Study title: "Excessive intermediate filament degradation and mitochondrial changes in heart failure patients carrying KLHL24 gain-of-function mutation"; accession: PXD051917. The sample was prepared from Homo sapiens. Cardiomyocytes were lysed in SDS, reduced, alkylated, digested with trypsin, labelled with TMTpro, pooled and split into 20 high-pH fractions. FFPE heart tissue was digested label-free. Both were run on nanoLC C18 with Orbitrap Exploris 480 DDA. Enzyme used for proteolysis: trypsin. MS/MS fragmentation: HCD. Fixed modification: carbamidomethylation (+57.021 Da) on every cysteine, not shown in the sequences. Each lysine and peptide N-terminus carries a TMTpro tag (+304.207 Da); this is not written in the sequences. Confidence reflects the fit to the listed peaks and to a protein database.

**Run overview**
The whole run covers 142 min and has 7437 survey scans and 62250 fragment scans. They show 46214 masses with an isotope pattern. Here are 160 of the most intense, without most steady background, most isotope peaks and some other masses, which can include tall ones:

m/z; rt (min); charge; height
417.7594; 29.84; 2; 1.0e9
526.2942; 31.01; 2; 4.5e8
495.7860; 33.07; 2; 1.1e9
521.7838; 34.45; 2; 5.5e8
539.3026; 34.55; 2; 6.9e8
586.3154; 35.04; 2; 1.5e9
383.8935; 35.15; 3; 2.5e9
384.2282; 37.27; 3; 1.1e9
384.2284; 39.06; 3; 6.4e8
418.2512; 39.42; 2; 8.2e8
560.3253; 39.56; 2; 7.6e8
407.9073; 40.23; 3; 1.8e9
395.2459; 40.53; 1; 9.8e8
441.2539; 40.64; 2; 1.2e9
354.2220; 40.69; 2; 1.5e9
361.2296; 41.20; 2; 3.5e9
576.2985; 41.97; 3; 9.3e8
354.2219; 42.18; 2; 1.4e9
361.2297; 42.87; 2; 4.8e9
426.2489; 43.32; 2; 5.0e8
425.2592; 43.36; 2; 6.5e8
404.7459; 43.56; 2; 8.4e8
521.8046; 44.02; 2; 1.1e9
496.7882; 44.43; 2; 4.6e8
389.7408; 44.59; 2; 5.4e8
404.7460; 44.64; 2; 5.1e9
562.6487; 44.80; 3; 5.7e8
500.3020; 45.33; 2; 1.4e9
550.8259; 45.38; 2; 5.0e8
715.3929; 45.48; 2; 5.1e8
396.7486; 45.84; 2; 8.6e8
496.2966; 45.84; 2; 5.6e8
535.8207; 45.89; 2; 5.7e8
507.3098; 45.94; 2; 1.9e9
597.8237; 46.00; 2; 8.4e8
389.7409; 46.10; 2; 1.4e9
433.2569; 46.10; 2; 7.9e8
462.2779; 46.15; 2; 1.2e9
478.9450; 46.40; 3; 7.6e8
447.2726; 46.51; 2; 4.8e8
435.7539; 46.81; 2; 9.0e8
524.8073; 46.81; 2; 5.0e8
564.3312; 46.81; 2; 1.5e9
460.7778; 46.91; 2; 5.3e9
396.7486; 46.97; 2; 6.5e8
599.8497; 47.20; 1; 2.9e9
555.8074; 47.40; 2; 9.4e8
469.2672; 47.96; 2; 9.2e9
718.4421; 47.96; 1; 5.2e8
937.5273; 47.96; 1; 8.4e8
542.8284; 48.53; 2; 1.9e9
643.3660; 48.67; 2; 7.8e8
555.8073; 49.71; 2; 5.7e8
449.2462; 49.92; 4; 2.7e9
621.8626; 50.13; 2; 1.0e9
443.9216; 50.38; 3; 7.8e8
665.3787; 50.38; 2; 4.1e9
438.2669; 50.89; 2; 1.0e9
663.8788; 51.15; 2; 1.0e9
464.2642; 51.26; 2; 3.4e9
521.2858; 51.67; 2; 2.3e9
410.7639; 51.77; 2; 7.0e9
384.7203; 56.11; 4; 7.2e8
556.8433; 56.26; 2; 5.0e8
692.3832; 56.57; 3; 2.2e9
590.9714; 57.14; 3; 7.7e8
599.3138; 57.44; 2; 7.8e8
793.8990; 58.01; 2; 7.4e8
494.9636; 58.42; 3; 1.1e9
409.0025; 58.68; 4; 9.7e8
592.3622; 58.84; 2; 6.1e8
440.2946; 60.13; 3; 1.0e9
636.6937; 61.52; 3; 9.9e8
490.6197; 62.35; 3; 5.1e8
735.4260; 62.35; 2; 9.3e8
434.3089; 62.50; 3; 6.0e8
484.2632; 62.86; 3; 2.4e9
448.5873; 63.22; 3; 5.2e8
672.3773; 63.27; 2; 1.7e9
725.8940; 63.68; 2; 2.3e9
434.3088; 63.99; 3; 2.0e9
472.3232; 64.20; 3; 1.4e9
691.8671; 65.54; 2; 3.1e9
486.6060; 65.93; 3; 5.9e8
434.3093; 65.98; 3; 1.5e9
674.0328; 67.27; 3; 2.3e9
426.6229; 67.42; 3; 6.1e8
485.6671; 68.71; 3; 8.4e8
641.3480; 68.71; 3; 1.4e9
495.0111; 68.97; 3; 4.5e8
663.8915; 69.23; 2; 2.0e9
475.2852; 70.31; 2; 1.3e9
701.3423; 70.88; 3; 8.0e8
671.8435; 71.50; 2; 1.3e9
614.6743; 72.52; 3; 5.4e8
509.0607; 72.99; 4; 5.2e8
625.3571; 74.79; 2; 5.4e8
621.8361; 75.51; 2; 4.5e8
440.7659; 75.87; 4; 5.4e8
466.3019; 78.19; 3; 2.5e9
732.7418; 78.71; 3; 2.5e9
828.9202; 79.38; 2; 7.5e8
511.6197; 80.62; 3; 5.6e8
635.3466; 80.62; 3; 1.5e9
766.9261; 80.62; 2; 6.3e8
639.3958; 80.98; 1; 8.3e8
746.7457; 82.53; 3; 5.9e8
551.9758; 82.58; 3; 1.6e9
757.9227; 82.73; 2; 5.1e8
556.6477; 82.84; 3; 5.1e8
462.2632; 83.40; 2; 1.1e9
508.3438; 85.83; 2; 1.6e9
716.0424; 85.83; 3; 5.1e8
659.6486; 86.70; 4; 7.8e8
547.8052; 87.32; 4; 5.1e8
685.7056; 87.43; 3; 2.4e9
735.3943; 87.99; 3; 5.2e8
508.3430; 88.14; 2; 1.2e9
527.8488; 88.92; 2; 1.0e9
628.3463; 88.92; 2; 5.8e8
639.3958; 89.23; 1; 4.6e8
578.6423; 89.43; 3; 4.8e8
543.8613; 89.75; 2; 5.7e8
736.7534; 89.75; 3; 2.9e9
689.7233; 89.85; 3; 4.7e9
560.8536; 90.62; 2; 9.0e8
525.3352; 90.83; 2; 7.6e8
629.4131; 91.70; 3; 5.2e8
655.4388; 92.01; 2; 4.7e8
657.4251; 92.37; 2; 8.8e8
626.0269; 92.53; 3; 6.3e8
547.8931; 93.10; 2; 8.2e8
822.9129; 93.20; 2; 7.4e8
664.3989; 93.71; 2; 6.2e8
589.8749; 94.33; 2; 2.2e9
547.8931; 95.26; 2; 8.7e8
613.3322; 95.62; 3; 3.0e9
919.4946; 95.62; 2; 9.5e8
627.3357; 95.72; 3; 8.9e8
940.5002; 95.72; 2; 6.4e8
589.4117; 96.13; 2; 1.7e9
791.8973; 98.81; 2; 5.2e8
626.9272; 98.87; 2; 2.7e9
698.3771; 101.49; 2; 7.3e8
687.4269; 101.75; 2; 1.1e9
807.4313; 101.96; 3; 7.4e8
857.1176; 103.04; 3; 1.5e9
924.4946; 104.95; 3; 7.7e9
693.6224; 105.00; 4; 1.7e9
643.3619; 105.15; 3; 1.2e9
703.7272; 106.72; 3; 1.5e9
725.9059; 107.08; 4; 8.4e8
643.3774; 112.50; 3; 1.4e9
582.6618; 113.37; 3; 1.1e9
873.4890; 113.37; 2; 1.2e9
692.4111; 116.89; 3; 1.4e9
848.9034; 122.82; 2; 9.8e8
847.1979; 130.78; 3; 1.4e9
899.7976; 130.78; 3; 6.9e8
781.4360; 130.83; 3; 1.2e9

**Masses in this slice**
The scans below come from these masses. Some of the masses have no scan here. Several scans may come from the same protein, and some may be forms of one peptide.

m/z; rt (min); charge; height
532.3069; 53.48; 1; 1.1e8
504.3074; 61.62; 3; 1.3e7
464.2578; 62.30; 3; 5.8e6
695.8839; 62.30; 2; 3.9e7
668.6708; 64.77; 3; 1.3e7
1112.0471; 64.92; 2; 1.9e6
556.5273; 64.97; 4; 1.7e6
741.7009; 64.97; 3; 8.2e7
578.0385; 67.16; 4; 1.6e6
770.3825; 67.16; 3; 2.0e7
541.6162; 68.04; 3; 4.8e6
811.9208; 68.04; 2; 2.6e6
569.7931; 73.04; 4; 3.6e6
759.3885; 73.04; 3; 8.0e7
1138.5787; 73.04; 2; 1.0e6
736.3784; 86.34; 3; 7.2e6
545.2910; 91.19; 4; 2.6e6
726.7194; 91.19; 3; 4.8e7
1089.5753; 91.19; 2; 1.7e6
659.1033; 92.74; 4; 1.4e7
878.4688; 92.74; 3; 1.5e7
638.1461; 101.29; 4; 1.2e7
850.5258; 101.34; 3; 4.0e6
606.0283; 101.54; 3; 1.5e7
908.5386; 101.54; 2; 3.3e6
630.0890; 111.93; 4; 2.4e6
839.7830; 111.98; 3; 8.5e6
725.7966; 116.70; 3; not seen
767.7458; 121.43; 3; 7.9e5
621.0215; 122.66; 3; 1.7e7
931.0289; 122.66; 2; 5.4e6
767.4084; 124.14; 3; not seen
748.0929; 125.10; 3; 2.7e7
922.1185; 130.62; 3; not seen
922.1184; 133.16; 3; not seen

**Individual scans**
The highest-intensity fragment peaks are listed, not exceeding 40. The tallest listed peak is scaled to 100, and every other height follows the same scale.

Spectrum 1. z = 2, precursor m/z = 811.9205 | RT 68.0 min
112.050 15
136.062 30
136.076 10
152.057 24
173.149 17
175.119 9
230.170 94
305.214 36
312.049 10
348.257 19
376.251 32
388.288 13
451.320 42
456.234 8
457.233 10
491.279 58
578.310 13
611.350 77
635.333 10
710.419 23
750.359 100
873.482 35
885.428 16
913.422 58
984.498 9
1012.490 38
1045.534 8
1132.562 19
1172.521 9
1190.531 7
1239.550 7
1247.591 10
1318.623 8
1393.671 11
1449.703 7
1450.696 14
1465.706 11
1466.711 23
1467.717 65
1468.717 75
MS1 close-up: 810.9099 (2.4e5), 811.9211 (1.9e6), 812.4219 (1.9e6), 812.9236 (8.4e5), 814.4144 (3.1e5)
Top hit: ADSGDYVCK [secure, 99%]
Protein: Titin (TTN, Q8WZ42)
Peak assignments: 136.076 immonium Y, 305.214 whole tag, 348.257 a1, 376.251 b1, 451.320 y1, 491.279 b2, 578.310 b3, 611.350 y2, 635.333 b4, 710.419 y3, 750.359 b5, 873.482 y4, 885.428 a6, 913.422 b6, 984.498 a7, 1012.490 b7, 1045.534 y6, 1132.562 y7, 1172.521 b8, 1247.591 y8

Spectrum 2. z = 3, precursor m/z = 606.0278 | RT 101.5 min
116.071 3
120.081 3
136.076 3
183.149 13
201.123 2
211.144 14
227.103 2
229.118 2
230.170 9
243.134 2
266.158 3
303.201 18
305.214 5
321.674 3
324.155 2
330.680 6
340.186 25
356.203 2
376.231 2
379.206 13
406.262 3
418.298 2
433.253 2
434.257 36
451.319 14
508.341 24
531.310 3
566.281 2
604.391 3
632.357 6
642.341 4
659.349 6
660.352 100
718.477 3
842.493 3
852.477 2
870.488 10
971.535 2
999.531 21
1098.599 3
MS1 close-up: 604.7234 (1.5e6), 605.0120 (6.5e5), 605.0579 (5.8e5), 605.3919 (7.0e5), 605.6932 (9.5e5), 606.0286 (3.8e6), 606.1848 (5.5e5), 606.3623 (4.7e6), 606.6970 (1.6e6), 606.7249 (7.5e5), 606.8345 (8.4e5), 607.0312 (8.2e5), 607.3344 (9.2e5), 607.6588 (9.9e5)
Top hit: EPEPLEVLPGK [secure, 99%]
Protein: Titin (TTN, Q8WZ42)
Peak assignments: 183.149 internal PL-CO, 201.123 internal EV-CO, 211.144 internal PL, 227.103 internal PE, 229.118 internal EV, 243.134 internal LE, 303.201 y3 2+, 305.214 whole tag, 324.155 internal PEP, 340.186 internal EPL, 406.262 a1, 434.257 b1, 451.319 y1, 508.341 y2, 531.310 b2, 566.281 internal PEPLE, 632.357 a3, 642.341 b3-H2O, 660.352 b3, 718.477 y4, 842.493 a5, 852.477 b5-H2O, 870.488 b5, 971.535 a6, 999.531 b6, 1098.599 b7

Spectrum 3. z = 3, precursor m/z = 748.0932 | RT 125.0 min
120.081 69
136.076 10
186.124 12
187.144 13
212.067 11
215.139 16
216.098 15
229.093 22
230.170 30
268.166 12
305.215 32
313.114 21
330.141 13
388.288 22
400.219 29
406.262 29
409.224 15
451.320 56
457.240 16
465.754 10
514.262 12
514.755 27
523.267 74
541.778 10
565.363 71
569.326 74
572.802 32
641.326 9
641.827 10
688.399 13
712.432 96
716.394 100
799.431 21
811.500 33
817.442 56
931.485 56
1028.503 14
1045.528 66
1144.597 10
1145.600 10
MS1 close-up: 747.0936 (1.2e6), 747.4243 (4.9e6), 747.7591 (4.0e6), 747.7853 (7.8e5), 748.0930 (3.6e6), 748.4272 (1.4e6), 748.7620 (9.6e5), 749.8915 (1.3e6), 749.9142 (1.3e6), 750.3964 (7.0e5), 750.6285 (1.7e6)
Top hit: TYFTNNVATLVFNK with an M+2 precursor [secure, 99%]
Protein: Titin (TTN, Q8WZ42)
Peak assignments: 120.081 immonium F, 136.076 immonium Y, 187.144 internal TL-CO, 215.139 internal TL, 216.098 internal TN, 229.093 internal NN, 305.215 whole tag, 330.141 internal TNN, 406.262 b1, 451.320 y1, 565.363 y2, 569.326 b2, 688.399 a3, 712.432 y3, 716.394 b3, 799.431 b4-H2O, 811.500 y4, 817.442 b4, 931.485 b5, 1028.503 b6-NH3, 1045.528 b6, 1144.597 b7, 1145.600 b7 isotope

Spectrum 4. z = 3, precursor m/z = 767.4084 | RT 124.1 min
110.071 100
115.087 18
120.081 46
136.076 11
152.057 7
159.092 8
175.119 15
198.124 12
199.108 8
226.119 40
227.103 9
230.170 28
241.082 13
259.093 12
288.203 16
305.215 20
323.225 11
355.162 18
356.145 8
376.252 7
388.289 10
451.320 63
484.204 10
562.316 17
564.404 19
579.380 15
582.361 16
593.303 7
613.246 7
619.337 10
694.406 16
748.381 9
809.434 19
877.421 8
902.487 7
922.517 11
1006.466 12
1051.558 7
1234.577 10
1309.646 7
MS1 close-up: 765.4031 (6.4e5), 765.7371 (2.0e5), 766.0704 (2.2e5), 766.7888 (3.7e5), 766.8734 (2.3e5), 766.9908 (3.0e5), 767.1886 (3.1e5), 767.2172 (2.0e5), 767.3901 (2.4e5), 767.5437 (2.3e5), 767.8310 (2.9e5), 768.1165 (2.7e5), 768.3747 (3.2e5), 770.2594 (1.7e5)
Top hit: GAGEEEEIDIM[+15.9949]ELLK [secure, 98%]
Protein: Titin (TTN, Q8WZ42)
Peak assignments: 305.215 whole tag, 451.320 y1, 564.404 y2, 619.337 b4, 748.381 b5, 877.421 b6, 1006.466 b7, 1234.577 b9

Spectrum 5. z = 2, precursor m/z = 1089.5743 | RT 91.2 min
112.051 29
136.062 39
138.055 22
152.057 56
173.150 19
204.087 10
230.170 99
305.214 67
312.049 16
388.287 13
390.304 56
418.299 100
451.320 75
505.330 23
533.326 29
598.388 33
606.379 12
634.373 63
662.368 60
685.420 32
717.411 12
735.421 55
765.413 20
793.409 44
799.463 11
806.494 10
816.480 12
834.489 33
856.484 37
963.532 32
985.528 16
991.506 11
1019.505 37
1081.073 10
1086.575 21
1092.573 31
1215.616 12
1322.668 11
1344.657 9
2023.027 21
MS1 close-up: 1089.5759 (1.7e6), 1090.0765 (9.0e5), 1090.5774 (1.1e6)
Top hit: LSETVEETEGNSFK [secure, 99%]
Protein: Titin (TTN, Q8WZ42)
Peak assignments: 305.214 whole tag, 390.304 a1, 418.299 b1, 451.320 y1, 505.330 b2, 598.388 y2, 606.379 a3, 634.373 b3, 685.420 y3, 717.411 b4-H2O, 735.421 b4, 799.463 y4, 806.494 a5, 816.480 b5-H2O, 834.489 b5, 856.484 y5, 963.532 b6, 985.528 y6, 1086.575 y7, 1092.573 b7, 1215.616 y8, 1322.668 b9, 1344.657 y9

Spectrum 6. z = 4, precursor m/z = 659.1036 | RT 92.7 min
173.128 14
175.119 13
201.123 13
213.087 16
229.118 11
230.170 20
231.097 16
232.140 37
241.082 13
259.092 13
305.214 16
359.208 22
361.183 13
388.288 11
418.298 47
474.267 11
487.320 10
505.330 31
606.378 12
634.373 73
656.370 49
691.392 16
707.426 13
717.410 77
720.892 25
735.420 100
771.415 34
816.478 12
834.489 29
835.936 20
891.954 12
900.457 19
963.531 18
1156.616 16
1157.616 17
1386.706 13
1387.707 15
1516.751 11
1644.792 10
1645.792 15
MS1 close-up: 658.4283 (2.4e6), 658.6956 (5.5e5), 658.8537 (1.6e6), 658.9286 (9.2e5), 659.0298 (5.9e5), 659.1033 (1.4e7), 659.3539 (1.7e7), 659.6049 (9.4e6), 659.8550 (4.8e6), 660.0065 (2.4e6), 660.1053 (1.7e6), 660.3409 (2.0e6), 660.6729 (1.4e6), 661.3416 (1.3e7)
Against scan 5, this peptide measures about 455.25 Da heavier. Recurring here: that scan's b1, b2, b3, b4, b5 and b6.
Top hit: LSETVEETEGNSFKLEGR [secure, 99%]
Protein: Titin (TTN, Q8WZ42)
Peak assignments: 173.128 internal TV-CO, 175.119 y1, 201.123 internal TV, 213.087 internal ET-H2O, 229.118 internal VE, 231.097 internal ET, 232.140 y2, 241.082 internal EE-H2O, 259.092 internal EE, 305.214 whole tag, 361.183 y3, 418.298 b1, 474.267 y4, 487.320 b2-H2O, 505.330 b2, 606.378 a3, 634.373 b3, 656.370 y9 2+, 707.426 a4, 717.410 b4-H2O, 720.892 y10 2+, 735.420 b4, 771.415 y11 2+, 816.478 b5-H2O, 834.489 b5, 835.936 y12 2+, 900.457 y13 2+, 963.531 b6

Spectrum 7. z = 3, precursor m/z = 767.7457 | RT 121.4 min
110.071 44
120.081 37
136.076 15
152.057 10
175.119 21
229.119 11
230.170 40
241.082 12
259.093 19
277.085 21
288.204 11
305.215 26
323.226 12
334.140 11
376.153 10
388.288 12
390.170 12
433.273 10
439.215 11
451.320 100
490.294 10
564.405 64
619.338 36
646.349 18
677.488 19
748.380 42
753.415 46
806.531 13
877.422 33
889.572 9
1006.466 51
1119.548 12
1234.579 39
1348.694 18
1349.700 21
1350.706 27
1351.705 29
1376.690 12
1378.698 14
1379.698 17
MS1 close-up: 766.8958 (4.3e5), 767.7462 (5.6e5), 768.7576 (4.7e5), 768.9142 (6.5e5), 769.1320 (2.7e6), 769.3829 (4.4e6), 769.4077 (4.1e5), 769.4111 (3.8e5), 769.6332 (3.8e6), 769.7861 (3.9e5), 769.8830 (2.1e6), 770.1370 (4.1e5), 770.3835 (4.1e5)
Top hit: GAGEEEEIDIM[+15.9949]ELLK with an M+1 precursor [secure, 99%]
Protein: Titin (TTN, Q8WZ42)
Peak assignments: 229.119 internal ID, 241.082 internal EE-H2O, 259.093 internal EE, 277.085 internal M[+15.9949]E, 305.215 whole tag, 376.153 internal DIM[+15.9949], 390.170 internal IM[+15.9949]E, 433.273 b2, 451.320 y1, 490.294 b3, 564.405 y2, 619.338 b4, 677.488 y3, 748.380 b5, 806.531 y4, 877.422 b6, 889.572 y5-CH4SO, 1006.466 b7, 1119.548 b8, 1234.579 b9

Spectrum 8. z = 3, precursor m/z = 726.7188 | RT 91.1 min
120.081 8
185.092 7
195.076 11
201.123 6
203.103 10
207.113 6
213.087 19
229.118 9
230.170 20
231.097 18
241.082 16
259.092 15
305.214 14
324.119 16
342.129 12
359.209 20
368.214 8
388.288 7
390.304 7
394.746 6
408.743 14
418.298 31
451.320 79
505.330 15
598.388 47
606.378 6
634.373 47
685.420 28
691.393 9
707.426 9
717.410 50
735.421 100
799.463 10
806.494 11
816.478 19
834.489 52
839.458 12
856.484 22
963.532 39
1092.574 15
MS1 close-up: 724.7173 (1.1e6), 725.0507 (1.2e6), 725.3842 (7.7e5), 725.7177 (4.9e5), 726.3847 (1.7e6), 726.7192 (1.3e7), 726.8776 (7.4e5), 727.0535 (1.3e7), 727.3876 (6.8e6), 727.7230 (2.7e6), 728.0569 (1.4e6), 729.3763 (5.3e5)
Same neutral mass as scan 5, at another charge and at about the same time. Recurring here: that scan's b5, b6, b7, y1, y2, y3, y4 and y5.
Top hit: LSETVEETEGNSFK [secure, 99%]
Protein: Titin (TTN, Q8WZ42)
Peak assignments: 120.081 immonium F, 201.123 internal TV, 203.103 internal ET-CO, 213.087 internal ET-H2O, 229.118 internal VE, 231.097 internal ET, 241.082 internal EE-H2O, 259.092 internal EE, 305.214 whole tag, 390.304 a1, 418.298 b1, 451.320 y1, 505.330 b2, 598.388 y2, 606.378 a3, 634.373 b3, 685.420 y3, 707.426 a4, 717.410 b4-H2O, 735.421 b4, 799.463 y4, 806.494 a5, 816.478 b5-H2O, 834.489 b5, 839.458 y5-NH3, 856.484 y5, 963.532 b6, 1092.574 b7

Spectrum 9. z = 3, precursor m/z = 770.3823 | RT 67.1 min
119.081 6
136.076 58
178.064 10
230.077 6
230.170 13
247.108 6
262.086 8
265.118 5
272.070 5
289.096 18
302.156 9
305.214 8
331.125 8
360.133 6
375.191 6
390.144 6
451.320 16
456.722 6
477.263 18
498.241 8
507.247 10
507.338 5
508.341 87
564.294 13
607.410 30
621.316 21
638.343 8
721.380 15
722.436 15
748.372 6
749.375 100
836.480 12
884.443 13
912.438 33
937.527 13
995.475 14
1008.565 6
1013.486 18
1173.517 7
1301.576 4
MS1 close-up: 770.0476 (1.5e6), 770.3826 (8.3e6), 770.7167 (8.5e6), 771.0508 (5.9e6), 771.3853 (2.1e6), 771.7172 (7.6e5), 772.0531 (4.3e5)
Top hit: GDSGQYTCQATNDVGK [secure, 99%]
Protein: Titin (TTN, Q8WZ42)
Peak assignments: 136.076 immonium Y, 230.077 internal ND, 247.108 internal YT-H2O, 262.086 internal TC, 265.118 internal YT, 289.096 internal CQ, 305.214 whole tag, 331.125 internal TND, 360.133 internal CQA, 390.144 internal TCQ, 451.320 y1, 477.263 b2, 508.341 y2, 564.294 b3, 607.410 y3, 621.316 b4, 721.380 a5, 722.436 y4, 749.375 b5, 836.480 y5, 884.443 a6, 912.438 b6, 937.527 y6, 995.475 b7-H2O, 1008.565 y7, 1013.486 b7, 1173.517 b8, 1301.576 b9

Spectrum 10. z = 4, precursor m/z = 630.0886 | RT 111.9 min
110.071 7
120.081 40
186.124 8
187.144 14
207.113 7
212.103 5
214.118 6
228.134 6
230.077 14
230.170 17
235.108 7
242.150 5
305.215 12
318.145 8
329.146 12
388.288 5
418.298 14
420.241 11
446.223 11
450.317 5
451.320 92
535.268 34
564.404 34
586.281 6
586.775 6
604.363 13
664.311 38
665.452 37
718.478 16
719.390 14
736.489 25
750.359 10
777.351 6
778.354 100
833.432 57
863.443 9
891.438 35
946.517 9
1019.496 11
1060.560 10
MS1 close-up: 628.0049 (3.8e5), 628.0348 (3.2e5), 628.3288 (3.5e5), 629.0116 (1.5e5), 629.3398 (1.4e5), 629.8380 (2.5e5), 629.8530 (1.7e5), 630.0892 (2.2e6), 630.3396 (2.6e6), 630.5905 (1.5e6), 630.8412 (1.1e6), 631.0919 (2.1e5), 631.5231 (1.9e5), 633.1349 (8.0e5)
Top hit: DDENLQTSFVDNVATLK [secure, 99%]
Protein: Titin (TTN, Q8WZ42)
Peak assignments: 120.081 immonium F, 186.124 internal NV-CO, 207.113 internal SF-CO, 214.118 internal NV, 228.134 internal NL, 230.077 internal DN, 235.108 internal SF, 242.150 internal LQ, 305.215 whole tag, 329.146 internal VDN, 420.241 b1, 451.320 y1, 535.268 b2, 564.404 y2, 664.311 b3, 665.452 y3, 718.478 y4-H2O, 736.489 y4, 750.359 a4, 778.354 b4, 863.443 a5, 891.438 b5, 1019.496 b6

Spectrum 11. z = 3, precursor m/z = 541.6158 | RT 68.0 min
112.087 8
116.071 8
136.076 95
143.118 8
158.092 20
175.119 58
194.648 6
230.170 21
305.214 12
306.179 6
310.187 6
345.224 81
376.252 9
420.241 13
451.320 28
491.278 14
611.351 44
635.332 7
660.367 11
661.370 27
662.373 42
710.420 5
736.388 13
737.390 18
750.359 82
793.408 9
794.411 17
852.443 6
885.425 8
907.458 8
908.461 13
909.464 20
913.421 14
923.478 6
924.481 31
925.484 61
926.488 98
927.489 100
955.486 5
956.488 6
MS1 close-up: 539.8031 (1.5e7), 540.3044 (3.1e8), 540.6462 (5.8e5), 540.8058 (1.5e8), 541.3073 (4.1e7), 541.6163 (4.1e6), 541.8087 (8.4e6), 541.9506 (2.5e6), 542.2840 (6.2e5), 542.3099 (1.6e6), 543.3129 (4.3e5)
The same neutral mass as scan 1, at another charge and at about the same time. The peaks in common include scan 1's b1, b2, b4, b5, b6, y1, y2 and y3.
Top hit: ADSGDYVCK [secure, 99%]
Protein: Titin (TTN, Q8WZ42)
Peak assignments: 136.076 immonium Y, 305.214 whole tag, 306.179 y2 2+, 376.252 b1, 451.320 y1, 491.278 b2, 611.351 y2, 635.332 b4, 710.420 y3, 750.359 b5, 885.425 a6, 913.421 b6

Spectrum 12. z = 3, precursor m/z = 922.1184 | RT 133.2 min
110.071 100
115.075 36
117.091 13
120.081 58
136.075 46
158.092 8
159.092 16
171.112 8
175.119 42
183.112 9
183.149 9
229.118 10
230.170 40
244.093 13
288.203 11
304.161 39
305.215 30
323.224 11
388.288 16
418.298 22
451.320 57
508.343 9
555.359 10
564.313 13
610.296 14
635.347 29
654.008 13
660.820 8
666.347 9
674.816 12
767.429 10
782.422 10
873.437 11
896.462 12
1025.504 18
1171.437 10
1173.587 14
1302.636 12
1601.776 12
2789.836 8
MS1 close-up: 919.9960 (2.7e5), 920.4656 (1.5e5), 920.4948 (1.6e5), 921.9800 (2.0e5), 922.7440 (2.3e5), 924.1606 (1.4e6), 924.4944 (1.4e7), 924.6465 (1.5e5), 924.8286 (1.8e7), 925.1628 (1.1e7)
Top hit: CVAFNEHGEIESNVNLQVDER with an M+1 precursor [secure, 99%]
Protein: Titin (TTN, Q8WZ42)
Peak assignments: 110.071 immonium H, 120.081 immonium F, 158.092 y1-NH3, 171.112 internal VA, 175.119 y1, 244.093 internal NE, 304.161 y2, 305.215 whole tag, 564.313 b2, 610.296 b8 2+, 635.347 b3, 674.816 b9 2+, 782.422 b4, 873.437 y7, 896.462 b5, 1025.504 b6, 1173.587 y10, 1302.636 y11, 1601.776 y14

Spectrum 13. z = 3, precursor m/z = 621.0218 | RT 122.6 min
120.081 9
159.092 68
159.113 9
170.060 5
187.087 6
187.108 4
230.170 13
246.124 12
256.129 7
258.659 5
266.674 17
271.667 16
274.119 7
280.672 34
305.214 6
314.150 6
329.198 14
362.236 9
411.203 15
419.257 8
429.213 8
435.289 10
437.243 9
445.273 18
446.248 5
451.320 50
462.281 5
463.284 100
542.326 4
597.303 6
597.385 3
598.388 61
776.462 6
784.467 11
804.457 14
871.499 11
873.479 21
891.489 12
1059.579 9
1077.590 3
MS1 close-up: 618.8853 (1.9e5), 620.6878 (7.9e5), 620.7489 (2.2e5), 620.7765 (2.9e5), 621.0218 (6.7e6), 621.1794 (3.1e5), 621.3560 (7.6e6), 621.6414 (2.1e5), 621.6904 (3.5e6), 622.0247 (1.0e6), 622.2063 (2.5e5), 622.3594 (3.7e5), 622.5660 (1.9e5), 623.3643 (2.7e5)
Top hit: GTPPFSVSWFK [secure, 99%]
Protein: Titin (TTN, Q8WZ42)
Peak assignments: 120.081 immonium F, 159.092 immonium W, 159.113 internal SV-CO, 187.108 internal SV, 246.124 internal SW-CO, 274.119 internal SW, 305.214 whole tag, 362.236 b1, 429.213 internal PPFS, 435.289 a2, 445.273 b2-H2O, 451.320 y1, 463.284 b2, 542.326 b3-H2O, 598.388 y2, 776.462 a5, 784.467 y3, 804.457 b5, 871.499 y4, 873.479 b6-H2O, 891.489 b6, 1059.579 b8-H2O, 1077.590 b8

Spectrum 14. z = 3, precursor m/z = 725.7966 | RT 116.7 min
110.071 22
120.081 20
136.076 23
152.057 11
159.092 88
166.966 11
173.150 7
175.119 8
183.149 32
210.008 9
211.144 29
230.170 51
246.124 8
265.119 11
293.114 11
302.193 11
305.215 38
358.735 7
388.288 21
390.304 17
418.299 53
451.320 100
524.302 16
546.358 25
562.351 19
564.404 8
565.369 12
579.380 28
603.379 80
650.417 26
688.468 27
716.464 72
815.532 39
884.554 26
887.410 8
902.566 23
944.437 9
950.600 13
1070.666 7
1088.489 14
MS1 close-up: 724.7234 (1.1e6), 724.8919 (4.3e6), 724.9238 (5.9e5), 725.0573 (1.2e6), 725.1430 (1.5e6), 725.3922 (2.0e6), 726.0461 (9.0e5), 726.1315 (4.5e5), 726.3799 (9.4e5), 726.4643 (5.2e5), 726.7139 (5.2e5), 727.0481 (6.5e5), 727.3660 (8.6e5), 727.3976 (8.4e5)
Top hit: LFVKEPAAFLK [secure, 99%]
Protein: Titin (TTN, Q8WZ42)
Peak assignments: 120.081 immonium F, 305.215 whole tag, 390.304 a1, 418.299 b1, 451.320 y1, 564.404 y2, 565.369 b2, 950.600 y6

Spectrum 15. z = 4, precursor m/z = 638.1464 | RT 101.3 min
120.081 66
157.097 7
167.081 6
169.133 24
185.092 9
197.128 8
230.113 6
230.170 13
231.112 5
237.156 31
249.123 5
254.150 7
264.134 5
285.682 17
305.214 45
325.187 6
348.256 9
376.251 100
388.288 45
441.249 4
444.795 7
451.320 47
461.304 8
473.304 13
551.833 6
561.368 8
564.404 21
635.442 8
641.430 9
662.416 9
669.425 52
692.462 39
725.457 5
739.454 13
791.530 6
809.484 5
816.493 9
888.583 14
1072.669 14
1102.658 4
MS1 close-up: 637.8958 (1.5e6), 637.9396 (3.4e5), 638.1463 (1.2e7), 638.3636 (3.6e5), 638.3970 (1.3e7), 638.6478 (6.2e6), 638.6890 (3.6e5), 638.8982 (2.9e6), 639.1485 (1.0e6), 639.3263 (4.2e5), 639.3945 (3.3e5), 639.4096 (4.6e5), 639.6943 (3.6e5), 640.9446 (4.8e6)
Top hit: APPVFTQKPSPVGALK [secure, 99%]
Protein: Titin (TTN, Q8WZ42)
Peak assignments: 120.081 immonium F, 157.097 internal VG, 167.081 internal PS-H2O, 169.133 internal PV-CO, 185.092 internal PS, 197.128 internal PV, 230.113 internal TQ, 231.112 internal FT-H2O, 249.123 internal FT, 254.150 internal PVG, 305.214 whole tag, 325.187 internal PVGA, 348.256 a1, 376.251 b1, 441.249 internal PPVF, 444.795 y6 2+, 451.320 y1, 473.304 b2, 561.368 internal QK, 564.404 y2, 635.442 y3, 641.430 a4, 662.416 internal TQK, 669.425 b4, 692.462 y4, 739.454 b8 2+, 791.530 y5, 809.484 internal FTQK, 816.493 b5, 888.583 y6, 1072.669 y8

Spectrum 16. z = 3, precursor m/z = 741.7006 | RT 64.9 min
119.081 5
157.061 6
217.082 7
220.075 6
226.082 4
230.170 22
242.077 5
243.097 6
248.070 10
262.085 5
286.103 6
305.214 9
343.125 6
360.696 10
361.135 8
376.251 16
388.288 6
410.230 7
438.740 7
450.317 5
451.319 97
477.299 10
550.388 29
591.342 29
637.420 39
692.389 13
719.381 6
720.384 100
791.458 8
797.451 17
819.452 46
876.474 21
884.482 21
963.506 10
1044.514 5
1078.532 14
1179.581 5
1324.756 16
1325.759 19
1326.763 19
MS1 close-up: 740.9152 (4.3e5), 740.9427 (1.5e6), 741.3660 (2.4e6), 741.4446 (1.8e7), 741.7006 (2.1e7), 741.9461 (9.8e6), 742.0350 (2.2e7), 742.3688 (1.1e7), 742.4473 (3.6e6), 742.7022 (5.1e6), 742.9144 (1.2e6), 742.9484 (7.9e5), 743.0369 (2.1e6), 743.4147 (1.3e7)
Top hit: ATNEVGSDTCSCSVK [secure, 99%]
Protein: Titin (TTN, Q8WZ42)
Peak assignments: 217.082 internal DT, 220.075 internal CS-CO, 248.070 internal CS, 262.085 internal TC, 305.214 whole tag, 361.135 internal GSDT, 376.251 b1, 451.319 y1, 477.299 b2, 550.388 y2, 591.342 b3, 637.420 y3, 692.389 a4, 720.384 b4, 791.458 a5, 797.451 y4, 819.452 b5, 876.474 b6, 884.482 y5, 963.506 b7, 1044.514 y6, 1078.532 b8, 1179.581 b9

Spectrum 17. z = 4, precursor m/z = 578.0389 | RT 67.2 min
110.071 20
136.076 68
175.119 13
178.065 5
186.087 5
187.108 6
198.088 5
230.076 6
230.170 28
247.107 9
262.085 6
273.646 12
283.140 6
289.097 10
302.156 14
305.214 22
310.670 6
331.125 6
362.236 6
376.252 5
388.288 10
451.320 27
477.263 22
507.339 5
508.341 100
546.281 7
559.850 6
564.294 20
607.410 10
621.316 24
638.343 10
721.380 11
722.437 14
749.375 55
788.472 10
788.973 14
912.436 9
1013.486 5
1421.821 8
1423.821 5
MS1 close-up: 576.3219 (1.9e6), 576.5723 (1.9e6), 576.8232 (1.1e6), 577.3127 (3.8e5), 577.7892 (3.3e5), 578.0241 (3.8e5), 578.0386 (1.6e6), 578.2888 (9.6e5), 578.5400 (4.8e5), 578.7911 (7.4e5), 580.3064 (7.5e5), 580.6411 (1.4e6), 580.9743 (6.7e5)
Same neutral mass as scan 9, in a different charge state and at about the same time. Shared peaks include scan 9's b4, b5, b6, b7, y1, y2, y3 and y4.
Top hit: GDSGQYTCQATNDVGK [secure, 99%]
Protein: Titin (TTN, Q8WZ42)
Peak assignments: 136.076 immonium Y, 186.087 internal GQ, 230.076 internal ND, 262.085 internal TC, 289.097 internal CQ, 305.214 whole tag, 331.125 internal TND, 362.236 b1, 451.320 y1, 477.263 b2, 508.341 y2, 546.281 b3-H2O, 564.294 b3, 607.410 y3, 621.316 b4, 721.380 a5, 722.437 y4, 749.375 b5, 912.436 b6, 1013.486 b7

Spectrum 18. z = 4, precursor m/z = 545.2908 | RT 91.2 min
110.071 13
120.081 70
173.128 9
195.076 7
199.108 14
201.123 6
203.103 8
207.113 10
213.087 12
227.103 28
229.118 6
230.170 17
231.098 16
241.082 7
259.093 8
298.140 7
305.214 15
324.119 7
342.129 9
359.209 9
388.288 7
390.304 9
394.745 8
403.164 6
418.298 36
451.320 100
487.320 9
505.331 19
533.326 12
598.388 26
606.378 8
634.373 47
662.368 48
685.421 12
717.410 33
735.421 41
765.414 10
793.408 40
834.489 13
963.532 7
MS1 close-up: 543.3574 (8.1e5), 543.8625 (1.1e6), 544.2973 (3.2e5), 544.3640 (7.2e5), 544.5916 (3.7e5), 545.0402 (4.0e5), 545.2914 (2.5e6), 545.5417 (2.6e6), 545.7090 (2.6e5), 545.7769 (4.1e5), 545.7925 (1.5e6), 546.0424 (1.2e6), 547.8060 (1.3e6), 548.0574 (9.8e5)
Same neutral mass as scan 5, in a different charge state and at about the same time. The peaks in common include scan 5's b2, b3, b4, b5, b6, y1, y2 and y3.
Top hit: LSETVEETEGNSFK [secure, 99%]
Protein: Titin (TTN, Q8WZ42)
Peak assignments: 120.081 immonium F, 173.128 internal TV-CO, 201.123 internal TV, 203.103 internal ET-CO, 213.087 internal ET-H2O, 229.118 internal VE, 231.098 internal ET, 241.082 internal EE-H2O, 259.093 internal EE, 305.214 whole tag, 390.304 a1, 418.298 b1, 451.320 y1, 487.320 b2-H2O, 505.331 b2, 598.388 y2, 606.378 a3, 634.373 b3, 685.421 y3, 717.410 b4-H2O, 735.421 b4, 834.489 b5, 963.532 b6

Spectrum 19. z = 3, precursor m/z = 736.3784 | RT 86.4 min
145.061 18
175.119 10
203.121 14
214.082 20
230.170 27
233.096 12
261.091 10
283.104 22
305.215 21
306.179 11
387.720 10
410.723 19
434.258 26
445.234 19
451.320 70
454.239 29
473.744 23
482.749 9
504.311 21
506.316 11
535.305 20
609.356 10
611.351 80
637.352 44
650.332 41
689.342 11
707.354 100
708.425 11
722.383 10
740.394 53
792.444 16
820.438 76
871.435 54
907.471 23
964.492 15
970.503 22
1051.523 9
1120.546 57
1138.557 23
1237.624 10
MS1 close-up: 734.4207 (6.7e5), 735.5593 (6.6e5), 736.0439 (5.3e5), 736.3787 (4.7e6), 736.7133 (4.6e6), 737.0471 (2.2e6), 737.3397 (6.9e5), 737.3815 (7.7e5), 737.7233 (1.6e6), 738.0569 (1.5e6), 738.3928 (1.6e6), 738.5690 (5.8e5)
Top hit: ETN[+0.9840]GLSGSSVVMECK [secure, 99%]
Protein: Titin (TTN, Q8WZ42)
Peak assignments: 145.061 internal SG, 233.096 internal ME-CO, 261.091 internal ME, 305.215 whole tag, 306.179 y2 2+, 434.258 b1, 451.320 y1, 535.305 b2, 611.351 y2, 650.332 b3, 689.342 b4-H2O, 707.354 b4, 722.383 y3-H2O, 740.394 y3, 792.444 a5, 820.438 b5, 871.435 y4, 907.471 b6, 964.492 b7, 970.503 y5, 1051.523 b8, 1120.546 b9-H2O, 1138.557 b9, 1237.624 b10

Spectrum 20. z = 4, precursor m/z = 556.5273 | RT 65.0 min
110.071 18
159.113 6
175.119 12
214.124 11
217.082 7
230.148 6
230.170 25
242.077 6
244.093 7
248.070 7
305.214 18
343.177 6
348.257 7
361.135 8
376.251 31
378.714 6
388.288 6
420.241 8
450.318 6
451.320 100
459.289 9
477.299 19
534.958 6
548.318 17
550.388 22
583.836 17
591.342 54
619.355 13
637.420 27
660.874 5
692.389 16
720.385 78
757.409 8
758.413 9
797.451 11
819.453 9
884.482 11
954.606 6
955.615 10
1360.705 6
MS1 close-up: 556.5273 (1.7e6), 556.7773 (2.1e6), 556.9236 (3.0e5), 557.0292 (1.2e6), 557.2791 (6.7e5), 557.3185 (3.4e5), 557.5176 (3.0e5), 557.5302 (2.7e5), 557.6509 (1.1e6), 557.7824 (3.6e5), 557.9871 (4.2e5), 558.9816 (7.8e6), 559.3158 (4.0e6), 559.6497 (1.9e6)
Same neutral mass as scan 16, at another charge and at about the same time. Shared peaks include scan 16's b3, b4, b5, y1, y2, y3, y4 and y5.
Top hit: ATNEVGSDTCSCSVK [secure, 99%]
Protein: Titin (TTN, Q8WZ42)
Peak assignments: 217.082 internal DT, 244.093 internal NE, 248.070 internal CS, 305.214 whole tag, 348.257 a1, 361.135 internal GSDT, 376.251 b1, 451.320 y1, 459.289 b2-H2O, 477.299 b2, 550.388 y2, 591.342 b3, 637.420 y3, 692.389 a4, 720.385 b4, 797.451 y4, 819.453 b5, 884.482 y5

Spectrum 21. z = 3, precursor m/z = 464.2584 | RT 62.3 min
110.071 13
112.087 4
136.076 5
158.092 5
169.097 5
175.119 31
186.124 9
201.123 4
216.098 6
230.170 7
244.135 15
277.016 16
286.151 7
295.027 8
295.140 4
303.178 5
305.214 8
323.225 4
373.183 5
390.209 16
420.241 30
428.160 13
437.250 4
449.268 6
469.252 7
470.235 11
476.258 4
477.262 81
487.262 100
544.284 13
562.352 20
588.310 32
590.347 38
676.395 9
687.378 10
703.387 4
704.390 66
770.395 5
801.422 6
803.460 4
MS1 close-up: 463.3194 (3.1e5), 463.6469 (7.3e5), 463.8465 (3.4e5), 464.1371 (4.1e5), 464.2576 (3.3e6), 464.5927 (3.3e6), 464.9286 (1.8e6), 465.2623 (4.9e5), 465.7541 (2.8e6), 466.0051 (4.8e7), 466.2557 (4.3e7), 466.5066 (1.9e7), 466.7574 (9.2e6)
Top hit: N[+0.9840]GINVTPSQR [secure, 99%]
Protein: Titin (TTN, Q8WZ42)
Peak assignments: 112.087 immonium R-NH3, 158.092 y1-NH3, 175.119 y1, 201.123 internal VT, 216.098 internal SQ, 244.135 y4 2+, 286.151 y2-NH3, 303.178 y2, 305.214 whole tag, 373.183 y3-NH3, 390.209 y3, 420.241 b1, 449.268 a2, 469.252 y4-H2O, 470.235 y4-NH3, 477.262 b2, 487.262 y4, 562.352 a3, 588.310 y5, 590.347 b3, 676.395 a4, 687.378 y6, 704.390 b4, 801.422 y7, 803.460 b5

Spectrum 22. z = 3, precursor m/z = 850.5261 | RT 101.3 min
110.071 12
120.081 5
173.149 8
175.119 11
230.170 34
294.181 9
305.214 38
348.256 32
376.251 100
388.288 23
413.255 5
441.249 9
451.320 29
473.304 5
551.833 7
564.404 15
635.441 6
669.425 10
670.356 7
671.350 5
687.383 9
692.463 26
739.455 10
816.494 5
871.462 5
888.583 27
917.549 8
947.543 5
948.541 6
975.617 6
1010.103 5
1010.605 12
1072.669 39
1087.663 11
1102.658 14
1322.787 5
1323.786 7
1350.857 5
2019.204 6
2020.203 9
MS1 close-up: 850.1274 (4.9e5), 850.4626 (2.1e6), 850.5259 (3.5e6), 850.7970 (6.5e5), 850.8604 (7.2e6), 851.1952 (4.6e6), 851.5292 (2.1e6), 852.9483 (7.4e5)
Same neutral mass as scan 15, at another charge and at about the same time. Shared peaks include that scan's b5, b8 2+, y1, y2, y3, y4, y6 and y8.
Top hit: APPVFTQKPSPVGALK [secure, 99%]
Protein: Titin (TTN, Q8WZ42)
Peak assignments: 120.081 immonium F, 294.181 internal PPV, 305.214 whole tag, 348.256 a1, 376.251 b1, 441.249 internal PPVF, 451.320 y1, 473.304 b2, 564.404 y2, 635.441 y3, 669.425 b4, 670.356 internal PPVFTQ, 692.463 y4, 739.455 b8 2+, 816.494 b5, 888.583 y6, 917.549 b6, 975.617 y7, 1072.669 y8, 1087.663 y15 2+

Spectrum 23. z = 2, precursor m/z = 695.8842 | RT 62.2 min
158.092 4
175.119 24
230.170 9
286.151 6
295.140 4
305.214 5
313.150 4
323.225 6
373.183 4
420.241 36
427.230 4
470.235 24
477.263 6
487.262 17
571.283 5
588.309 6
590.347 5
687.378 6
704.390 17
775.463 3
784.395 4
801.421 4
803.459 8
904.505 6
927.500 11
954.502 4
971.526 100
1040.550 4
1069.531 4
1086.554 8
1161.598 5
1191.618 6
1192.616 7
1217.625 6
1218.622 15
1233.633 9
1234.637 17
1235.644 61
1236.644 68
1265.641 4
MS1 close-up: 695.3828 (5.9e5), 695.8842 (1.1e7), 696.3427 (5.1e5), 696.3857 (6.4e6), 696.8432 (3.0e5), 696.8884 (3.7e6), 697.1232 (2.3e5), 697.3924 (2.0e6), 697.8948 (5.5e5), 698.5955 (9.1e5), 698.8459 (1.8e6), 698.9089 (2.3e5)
The same neutral mass as scan 21, in a different charge state and at about the same time. Shared peaks include that scan's b3, b4, b5, y1, y4, y5, y6 and y7.
Top hit: N[+0.9840]GINVTPSQR [secure, 99%]
Protein: Titin (TTN, Q8WZ42)
Peak assignments: 158.092 y1-NH3, 175.119 y1, 286.151 y2-NH3, 295.140 internal PSQ-H2O, 305.214 whole tag, 313.150 internal PSQ, 373.183 y3-NH3, 420.241 b1, 470.235 y4-NH3, 477.263 b2, 487.262 y4, 571.283 y5-NH3, 588.309 y5, 590.347 b3, 687.378 y6, 704.390 b4, 775.463 a5, 784.395 y7-NH3, 801.421 y7, 803.459 b5, 904.505 b6, 954.502 y9-NH3, 971.526 y9

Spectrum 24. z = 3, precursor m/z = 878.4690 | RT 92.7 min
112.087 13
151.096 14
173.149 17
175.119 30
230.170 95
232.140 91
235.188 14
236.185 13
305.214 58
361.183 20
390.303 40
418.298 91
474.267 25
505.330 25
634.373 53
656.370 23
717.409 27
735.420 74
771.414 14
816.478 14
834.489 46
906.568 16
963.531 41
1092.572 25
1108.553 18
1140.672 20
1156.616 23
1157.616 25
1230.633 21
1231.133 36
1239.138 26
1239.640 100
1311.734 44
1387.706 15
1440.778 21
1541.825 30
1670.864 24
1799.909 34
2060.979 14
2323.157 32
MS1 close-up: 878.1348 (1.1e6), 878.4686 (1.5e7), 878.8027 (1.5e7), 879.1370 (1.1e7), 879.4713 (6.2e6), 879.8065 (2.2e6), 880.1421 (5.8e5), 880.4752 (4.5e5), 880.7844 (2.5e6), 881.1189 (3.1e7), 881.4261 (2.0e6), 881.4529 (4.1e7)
Same neutral mass as scan 6, at another charge and at about the same time. Shared peaks include scan 6's b5, b6, y1, y2, y3, y4, y9 2+ and y11 2+.
Top hit: LSETVEETEGNSFKLEGR [secure, 99%]
Protein: Titin (TTN, Q8WZ42)
Peak assignments: 112.087 immonium R-NH3, 175.119 y1, 232.140 y2, 305.214 whole tag, 361.183 y3, 390.303 a1, 418.298 b1, 474.267 y4, 505.330 b2, 634.373 b3, 656.370 y9 2+, 717.409 b4-H2O, 735.420 b4, 771.414 y11 2+, 816.478 b5-H2O, 834.489 b5, 906.568 y5, 963.531 b6, 1092.572 b7, 1108.553 y17 2+, 1140.672 y7, 1311.734 y9, 1440.778 y10, 1541.825 y11, 1670.864 y12, 1799.909 y13

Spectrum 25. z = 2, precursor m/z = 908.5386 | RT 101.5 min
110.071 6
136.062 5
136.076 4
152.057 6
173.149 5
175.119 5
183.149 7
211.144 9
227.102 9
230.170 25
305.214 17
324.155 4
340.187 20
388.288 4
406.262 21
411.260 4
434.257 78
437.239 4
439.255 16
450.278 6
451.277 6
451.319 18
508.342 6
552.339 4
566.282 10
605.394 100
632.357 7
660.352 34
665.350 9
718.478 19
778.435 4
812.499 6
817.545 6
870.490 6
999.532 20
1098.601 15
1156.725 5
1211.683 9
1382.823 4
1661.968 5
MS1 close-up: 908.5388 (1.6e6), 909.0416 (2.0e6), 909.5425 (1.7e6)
The same neutral mass as scan 2, in a different charge state and at about the same time. Shared peaks include scan 2's b1, b3, b5, b6, b7, y1, y2 and y4.
Top hit: EPEPLEVLPGK [secure, 99%]
Protein: Titin (TTN, Q8WZ42)
Peak assignments: 183.149 internal PL-CO, 211.144 internal PL, 227.102 internal PE, 305.214 whole tag, 324.155 internal PEP, 340.187 internal EPL, 406.262 a1, 434.257 b1, 437.239 internal PEPL, 439.255 internal PLEV, 451.319 y1, 508.342 y2, 552.339 internal PLEVL, 566.282 internal PEPLE, 605.394 y3, 632.357 a3, 660.352 b3, 665.350 internal PEPLEV, 718.478 y4, 817.545 y5, 870.490 b5, 999.532 b6, 1098.601 b7, 1156.725 y8, 1211.683 b8, 1382.823 y10

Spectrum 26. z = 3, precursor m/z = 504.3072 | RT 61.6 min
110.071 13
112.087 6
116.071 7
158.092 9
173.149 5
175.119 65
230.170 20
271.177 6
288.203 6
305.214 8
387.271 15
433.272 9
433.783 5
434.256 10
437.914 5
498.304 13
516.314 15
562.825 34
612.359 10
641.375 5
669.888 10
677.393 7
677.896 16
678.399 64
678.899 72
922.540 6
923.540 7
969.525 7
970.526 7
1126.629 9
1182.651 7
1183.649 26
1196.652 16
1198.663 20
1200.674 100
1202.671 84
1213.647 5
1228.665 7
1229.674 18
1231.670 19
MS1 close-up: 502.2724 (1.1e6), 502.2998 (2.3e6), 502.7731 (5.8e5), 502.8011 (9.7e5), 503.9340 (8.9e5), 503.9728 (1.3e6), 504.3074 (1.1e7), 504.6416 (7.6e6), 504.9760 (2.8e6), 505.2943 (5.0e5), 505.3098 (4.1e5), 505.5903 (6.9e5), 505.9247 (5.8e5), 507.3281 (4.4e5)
Top hit: EKEEVIR [secure, 99%]
Protein: Titin (TTN, Q8WZ42)
Peak assignments: 112.087 immonium R-NH3, 158.092 y1-NH3, 175.119 y1, 271.177 y2-NH3, 288.203 y2, 305.214 whole tag, 387.271 y3, 433.783 b2 2+, 434.256 b1, 498.304 b3 2+, 516.314 y4, 562.825 b4 2+, 612.359 b5 2+

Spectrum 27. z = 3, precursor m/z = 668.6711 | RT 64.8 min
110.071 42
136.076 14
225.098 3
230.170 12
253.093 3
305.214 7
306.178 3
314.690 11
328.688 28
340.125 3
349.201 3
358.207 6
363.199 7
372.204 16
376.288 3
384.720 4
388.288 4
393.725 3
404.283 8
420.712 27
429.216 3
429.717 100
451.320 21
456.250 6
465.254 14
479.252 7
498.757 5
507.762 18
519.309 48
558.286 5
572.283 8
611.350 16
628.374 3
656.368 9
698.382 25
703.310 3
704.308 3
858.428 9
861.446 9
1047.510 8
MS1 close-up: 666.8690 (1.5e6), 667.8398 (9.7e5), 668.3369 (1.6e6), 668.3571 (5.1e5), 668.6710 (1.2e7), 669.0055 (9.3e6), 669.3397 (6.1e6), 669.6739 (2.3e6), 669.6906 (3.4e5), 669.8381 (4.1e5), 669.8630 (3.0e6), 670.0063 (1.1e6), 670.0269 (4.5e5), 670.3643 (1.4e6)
Top hit: VDHSDVGEYSCK [secure, 99%]
Protein: Titin (TTN, Q8WZ42)
Peak assignments: 110.071 immonium H, 136.076 immonium Y, 225.098 internal HS, 253.093 internal DH, 305.214 whole tag, 306.178 y2 2+, 328.688 b3 2+, 340.125 internal DHS, 363.199 b4-H2O 2+, 372.204 b4 2+, 376.288 a1, 404.283 b1, 420.712 b5-H2O 2+, 429.717 b5 2+, 451.320 y1, 479.252 b6 2+, 498.757 b7-H2O 2+, 507.762 b7 2+, 519.309 b2, 572.283 b8 2+, 611.350 y2, 628.374 a3, 656.368 b3, 698.382 y3, 858.428 b5, 861.446 y4, 1047.510 y6

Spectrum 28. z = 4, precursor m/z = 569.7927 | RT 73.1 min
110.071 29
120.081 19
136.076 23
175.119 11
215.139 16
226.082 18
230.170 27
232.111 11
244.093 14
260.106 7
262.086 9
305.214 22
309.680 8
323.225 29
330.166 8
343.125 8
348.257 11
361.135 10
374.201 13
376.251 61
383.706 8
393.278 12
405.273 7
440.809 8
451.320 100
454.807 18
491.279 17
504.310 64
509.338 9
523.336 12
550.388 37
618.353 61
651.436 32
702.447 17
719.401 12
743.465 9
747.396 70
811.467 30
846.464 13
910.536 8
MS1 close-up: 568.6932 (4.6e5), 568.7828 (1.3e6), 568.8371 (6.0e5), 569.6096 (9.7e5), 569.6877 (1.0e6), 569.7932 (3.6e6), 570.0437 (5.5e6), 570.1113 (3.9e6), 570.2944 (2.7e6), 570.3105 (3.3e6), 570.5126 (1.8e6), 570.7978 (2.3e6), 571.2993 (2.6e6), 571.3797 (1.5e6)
Top hit: AQNEVGSDTCVCTVK [secure, 99%]
Protein: Titin (TTN, Q8WZ42)
Peak assignments: 226.082 internal NE-H2O, 232.111 internal CV-CO, 244.093 internal NE, 260.106 internal CV, 262.086 internal TC, 305.214 whole tag, 348.257 a1, 361.135 internal GSDT, 376.251 b1, 451.320 y1, 504.310 b2, 550.388 y2, 618.353 b3, 651.436 y3, 719.401 a4, 747.396 b4, 811.467 y4, 846.464 b5, 910.536 y5

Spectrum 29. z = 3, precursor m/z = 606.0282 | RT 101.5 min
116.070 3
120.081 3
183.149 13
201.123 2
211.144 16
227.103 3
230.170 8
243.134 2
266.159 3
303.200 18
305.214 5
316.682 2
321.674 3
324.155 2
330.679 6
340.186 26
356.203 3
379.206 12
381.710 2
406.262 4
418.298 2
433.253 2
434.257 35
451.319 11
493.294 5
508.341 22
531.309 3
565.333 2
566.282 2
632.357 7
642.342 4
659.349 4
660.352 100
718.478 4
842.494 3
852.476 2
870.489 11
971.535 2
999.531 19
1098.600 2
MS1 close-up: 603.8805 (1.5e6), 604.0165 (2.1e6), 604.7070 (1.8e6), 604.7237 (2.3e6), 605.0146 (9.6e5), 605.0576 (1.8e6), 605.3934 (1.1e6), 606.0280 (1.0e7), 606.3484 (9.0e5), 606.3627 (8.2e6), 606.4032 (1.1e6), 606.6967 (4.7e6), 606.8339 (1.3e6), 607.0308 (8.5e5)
Same neutral mass as scan 25, at another charge and at about the same time. Shared peaks include scan 25's b1, b3, b5, b6, b7, y1, y2 and y4.
Top hit: EPEPLEVLPGK [secure, 99%]
Protein: Titin (TTN, Q8WZ42)
Peak assignments: 183.149 internal PL-CO, 211.144 internal PL, 227.103 internal PE, 243.134 internal LE, 303.200 y3 2+, 305.214 whole tag, 324.155 internal PEP, 340.186 internal EPL, 406.262 a1, 434.257 b1, 451.319 y1, 508.341 y2, 531.309 b2, 566.282 internal PEPLE, 632.357 a3, 642.342 b3-H2O, 660.352 b3, 718.478 y4, 842.494 a5, 852.476 b5-H2O, 870.489 b5, 971.535 a6, 999.531 b6, 1098.600 b7

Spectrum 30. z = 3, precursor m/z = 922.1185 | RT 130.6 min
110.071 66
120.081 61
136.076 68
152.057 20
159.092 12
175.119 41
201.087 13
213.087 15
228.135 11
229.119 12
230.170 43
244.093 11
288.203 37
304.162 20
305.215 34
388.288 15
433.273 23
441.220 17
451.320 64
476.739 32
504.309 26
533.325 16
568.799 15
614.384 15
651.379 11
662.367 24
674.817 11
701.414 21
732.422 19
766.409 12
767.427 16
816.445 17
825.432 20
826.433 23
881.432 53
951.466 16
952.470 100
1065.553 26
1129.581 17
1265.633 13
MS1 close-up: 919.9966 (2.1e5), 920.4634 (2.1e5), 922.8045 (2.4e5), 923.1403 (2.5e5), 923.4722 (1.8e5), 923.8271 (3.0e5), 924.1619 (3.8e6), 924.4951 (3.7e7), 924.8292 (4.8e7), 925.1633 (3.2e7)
Top hit: CVAFNEHGEIESNVNLQVDER with an M+1 precursor [uncertain, 45%]
Protein: Titin (TTN, Q8WZ42), if the peptide is right
Peak assignments: 110.071 immonium H, 120.081 immonium F, 175.119 y1, 304.162 y2, 305.215 whole tag, 674.817 b9 2+

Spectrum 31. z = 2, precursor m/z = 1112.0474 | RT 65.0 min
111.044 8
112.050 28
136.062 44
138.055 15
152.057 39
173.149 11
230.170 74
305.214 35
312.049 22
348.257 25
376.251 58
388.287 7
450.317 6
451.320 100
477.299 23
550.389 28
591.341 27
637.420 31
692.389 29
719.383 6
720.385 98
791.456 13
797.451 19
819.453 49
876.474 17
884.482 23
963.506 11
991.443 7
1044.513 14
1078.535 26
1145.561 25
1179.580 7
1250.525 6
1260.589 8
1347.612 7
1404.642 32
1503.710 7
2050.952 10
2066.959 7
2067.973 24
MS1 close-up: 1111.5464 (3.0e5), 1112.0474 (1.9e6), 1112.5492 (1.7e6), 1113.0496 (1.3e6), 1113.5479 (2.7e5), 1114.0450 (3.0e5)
Same neutral mass as scan 20, in a different charge state and at about the same time. Recurring here: that scan's b3, b4, b5, y1, y2, y3, y4 and y5.
Top hit: ATNEVGSDTCSCSVK [secure, 99%]
Protein: Titin (TTN, Q8WZ42)
Peak assignments: 305.214 whole tag, 348.257 a1, 376.251 b1, 451.320 y1, 477.299 b2, 550.389 y2, 591.341 b3, 637.420 y3, 692.389 a4, 720.385 b4, 791.456 a5, 797.451 y4, 819.453 b5, 876.474 b6, 884.482 y5, 963.506 b7, 1044.513 y6, 1078.535 b8, 1145.561 y7, 1179.580 b9, 1260.589 y8, 1347.612 y9, 1404.642 y10, 1503.710 y11

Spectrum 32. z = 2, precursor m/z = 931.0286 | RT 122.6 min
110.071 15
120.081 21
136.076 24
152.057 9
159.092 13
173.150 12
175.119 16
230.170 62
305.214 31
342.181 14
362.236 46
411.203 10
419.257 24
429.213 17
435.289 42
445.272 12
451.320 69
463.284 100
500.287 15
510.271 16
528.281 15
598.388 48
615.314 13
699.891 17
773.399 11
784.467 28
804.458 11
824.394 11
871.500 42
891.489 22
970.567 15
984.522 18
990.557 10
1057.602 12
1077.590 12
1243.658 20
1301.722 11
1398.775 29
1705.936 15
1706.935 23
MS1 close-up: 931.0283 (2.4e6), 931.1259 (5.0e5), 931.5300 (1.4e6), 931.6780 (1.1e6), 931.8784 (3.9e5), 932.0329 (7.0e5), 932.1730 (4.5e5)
Same neutral mass as scan 13, at another charge and at about the same time. Shared peaks include that scan's b2, b5, b6, b8, y1, y2, y3 and y4.
Top hit: GTPPFSVSWFK [secure, 99%]
Protein: Titin (TTN, Q8WZ42)
Peak assignments: 120.081 immonium F, 159.092 immonium W, 305.214 whole tag, 342.181 internal PPF, 362.236 b1, 429.213 internal PPFS, 435.289 a2, 445.272 b2-H2O, 451.320 y1, 463.284 b2, 528.281 internal PPFSV, 598.388 y2, 615.314 internal PPFSVS, 699.891 y9 2+, 784.467 y3, 804.458 b5, 871.500 y4, 891.489 b6, 970.567 y5, 990.557 b7, 1057.602 y6, 1077.590 b8, 1301.722 y8, 1398.775 y9

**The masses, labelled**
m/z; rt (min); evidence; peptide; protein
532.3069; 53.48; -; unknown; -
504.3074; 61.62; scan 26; EKEEVIR; TTN
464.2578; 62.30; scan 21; N[+0.9840]GINVTPSQR; TTN
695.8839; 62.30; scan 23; N[+0.9840]GINVTPSQR; TTN
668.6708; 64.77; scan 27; VDHSDVGEYSCK; TTN
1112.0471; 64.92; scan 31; ATNEVGSDTCSCSVK; TTN
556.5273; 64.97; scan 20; ATNEVGSDTCSCSVK; TTN
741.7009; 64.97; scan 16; ATNEVGSDTCSCSVK; TTN
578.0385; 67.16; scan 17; GDSGQYTCQATNDVGK; TTN
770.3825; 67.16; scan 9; GDSGQYTCQATNDVGK; TTN
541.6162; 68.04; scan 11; ADSGDYVCK; TTN
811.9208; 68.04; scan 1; ADSGDYVCK; TTN
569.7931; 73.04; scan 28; AQNEVGSDTCVCTVK; TTN
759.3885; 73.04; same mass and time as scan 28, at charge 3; AQNEVGSDTCVCTVK; TTN
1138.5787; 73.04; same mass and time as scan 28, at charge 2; AQNEVGSDTCVCTVK; TTN
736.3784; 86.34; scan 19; ETN[+0.9840]GLSGSSVVMECK; TTN
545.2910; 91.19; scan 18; LSETVEETEGNSFK; TTN
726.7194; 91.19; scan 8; LSETVEETEGNSFK; TTN
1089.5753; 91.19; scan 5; LSETVEETEGNSFK; TTN
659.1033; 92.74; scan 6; LSETVEETEGNSFKLEGR; TTN
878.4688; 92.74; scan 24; LSETVEETEGNSFKLEGR; TTN
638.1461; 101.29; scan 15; APPVFTQKPSPVGALK; TTN
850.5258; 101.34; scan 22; APPVFTQKPSPVGALK; TTN
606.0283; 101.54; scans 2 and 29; EPEPLEVLPGK; TTN
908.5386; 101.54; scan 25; EPEPLEVLPGK; TTN
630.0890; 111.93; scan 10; DDENLQTSFVDNVATLK; TTN
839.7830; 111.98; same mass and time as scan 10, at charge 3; DDENLQTSFVDNVATLK; TTN
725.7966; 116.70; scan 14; LFVKEPAAFLK; TTN
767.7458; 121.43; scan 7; GAGEEEEIDIM[+15.9949]ELLK with an M+1 precursor; TTN
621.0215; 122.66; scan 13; GTPPFSVSWFK; TTN
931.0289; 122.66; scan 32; GTPPFSVSWFK; TTN
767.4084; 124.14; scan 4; GAGEEEEIDIM[+15.9949]ELLK; TTN
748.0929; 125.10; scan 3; TYFTNNVATLVFNK with an M+2 precursor; TTN
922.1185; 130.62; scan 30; CVAFNEHGEIESNVNLQVDER with an M+1 precursor (only a guess); TTN, if the peptide is right
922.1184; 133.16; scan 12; CVAFNEHGEIESNVNLQVDER with an M+1 precursor; TTN

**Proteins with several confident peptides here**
- Scans 1, 2, 3, 4, 5, 6, 7, 8, 9, 10, 11, 12, 13, 14, 15, 16, 17, 18, 19, 20, 21, 22, 23, 24, 25, 26, 27, 28, 29, 31 and 32: 18 peptides of Titin (TTN, Q8WZ42). These scans cover residues 6518-6532, 6573-6579, 6825-6835, 6907-6917, 7054-7067, 7144-7160, 7263-7278, 7383-7398, 7459-7473, 8009-8020, 8617-8631, 8727-8737, 8831-8840, 9182-9199, 9338-9346, 9454-9474 and 9497-9511 of its 34350 residues. Scan 30 may belong here too.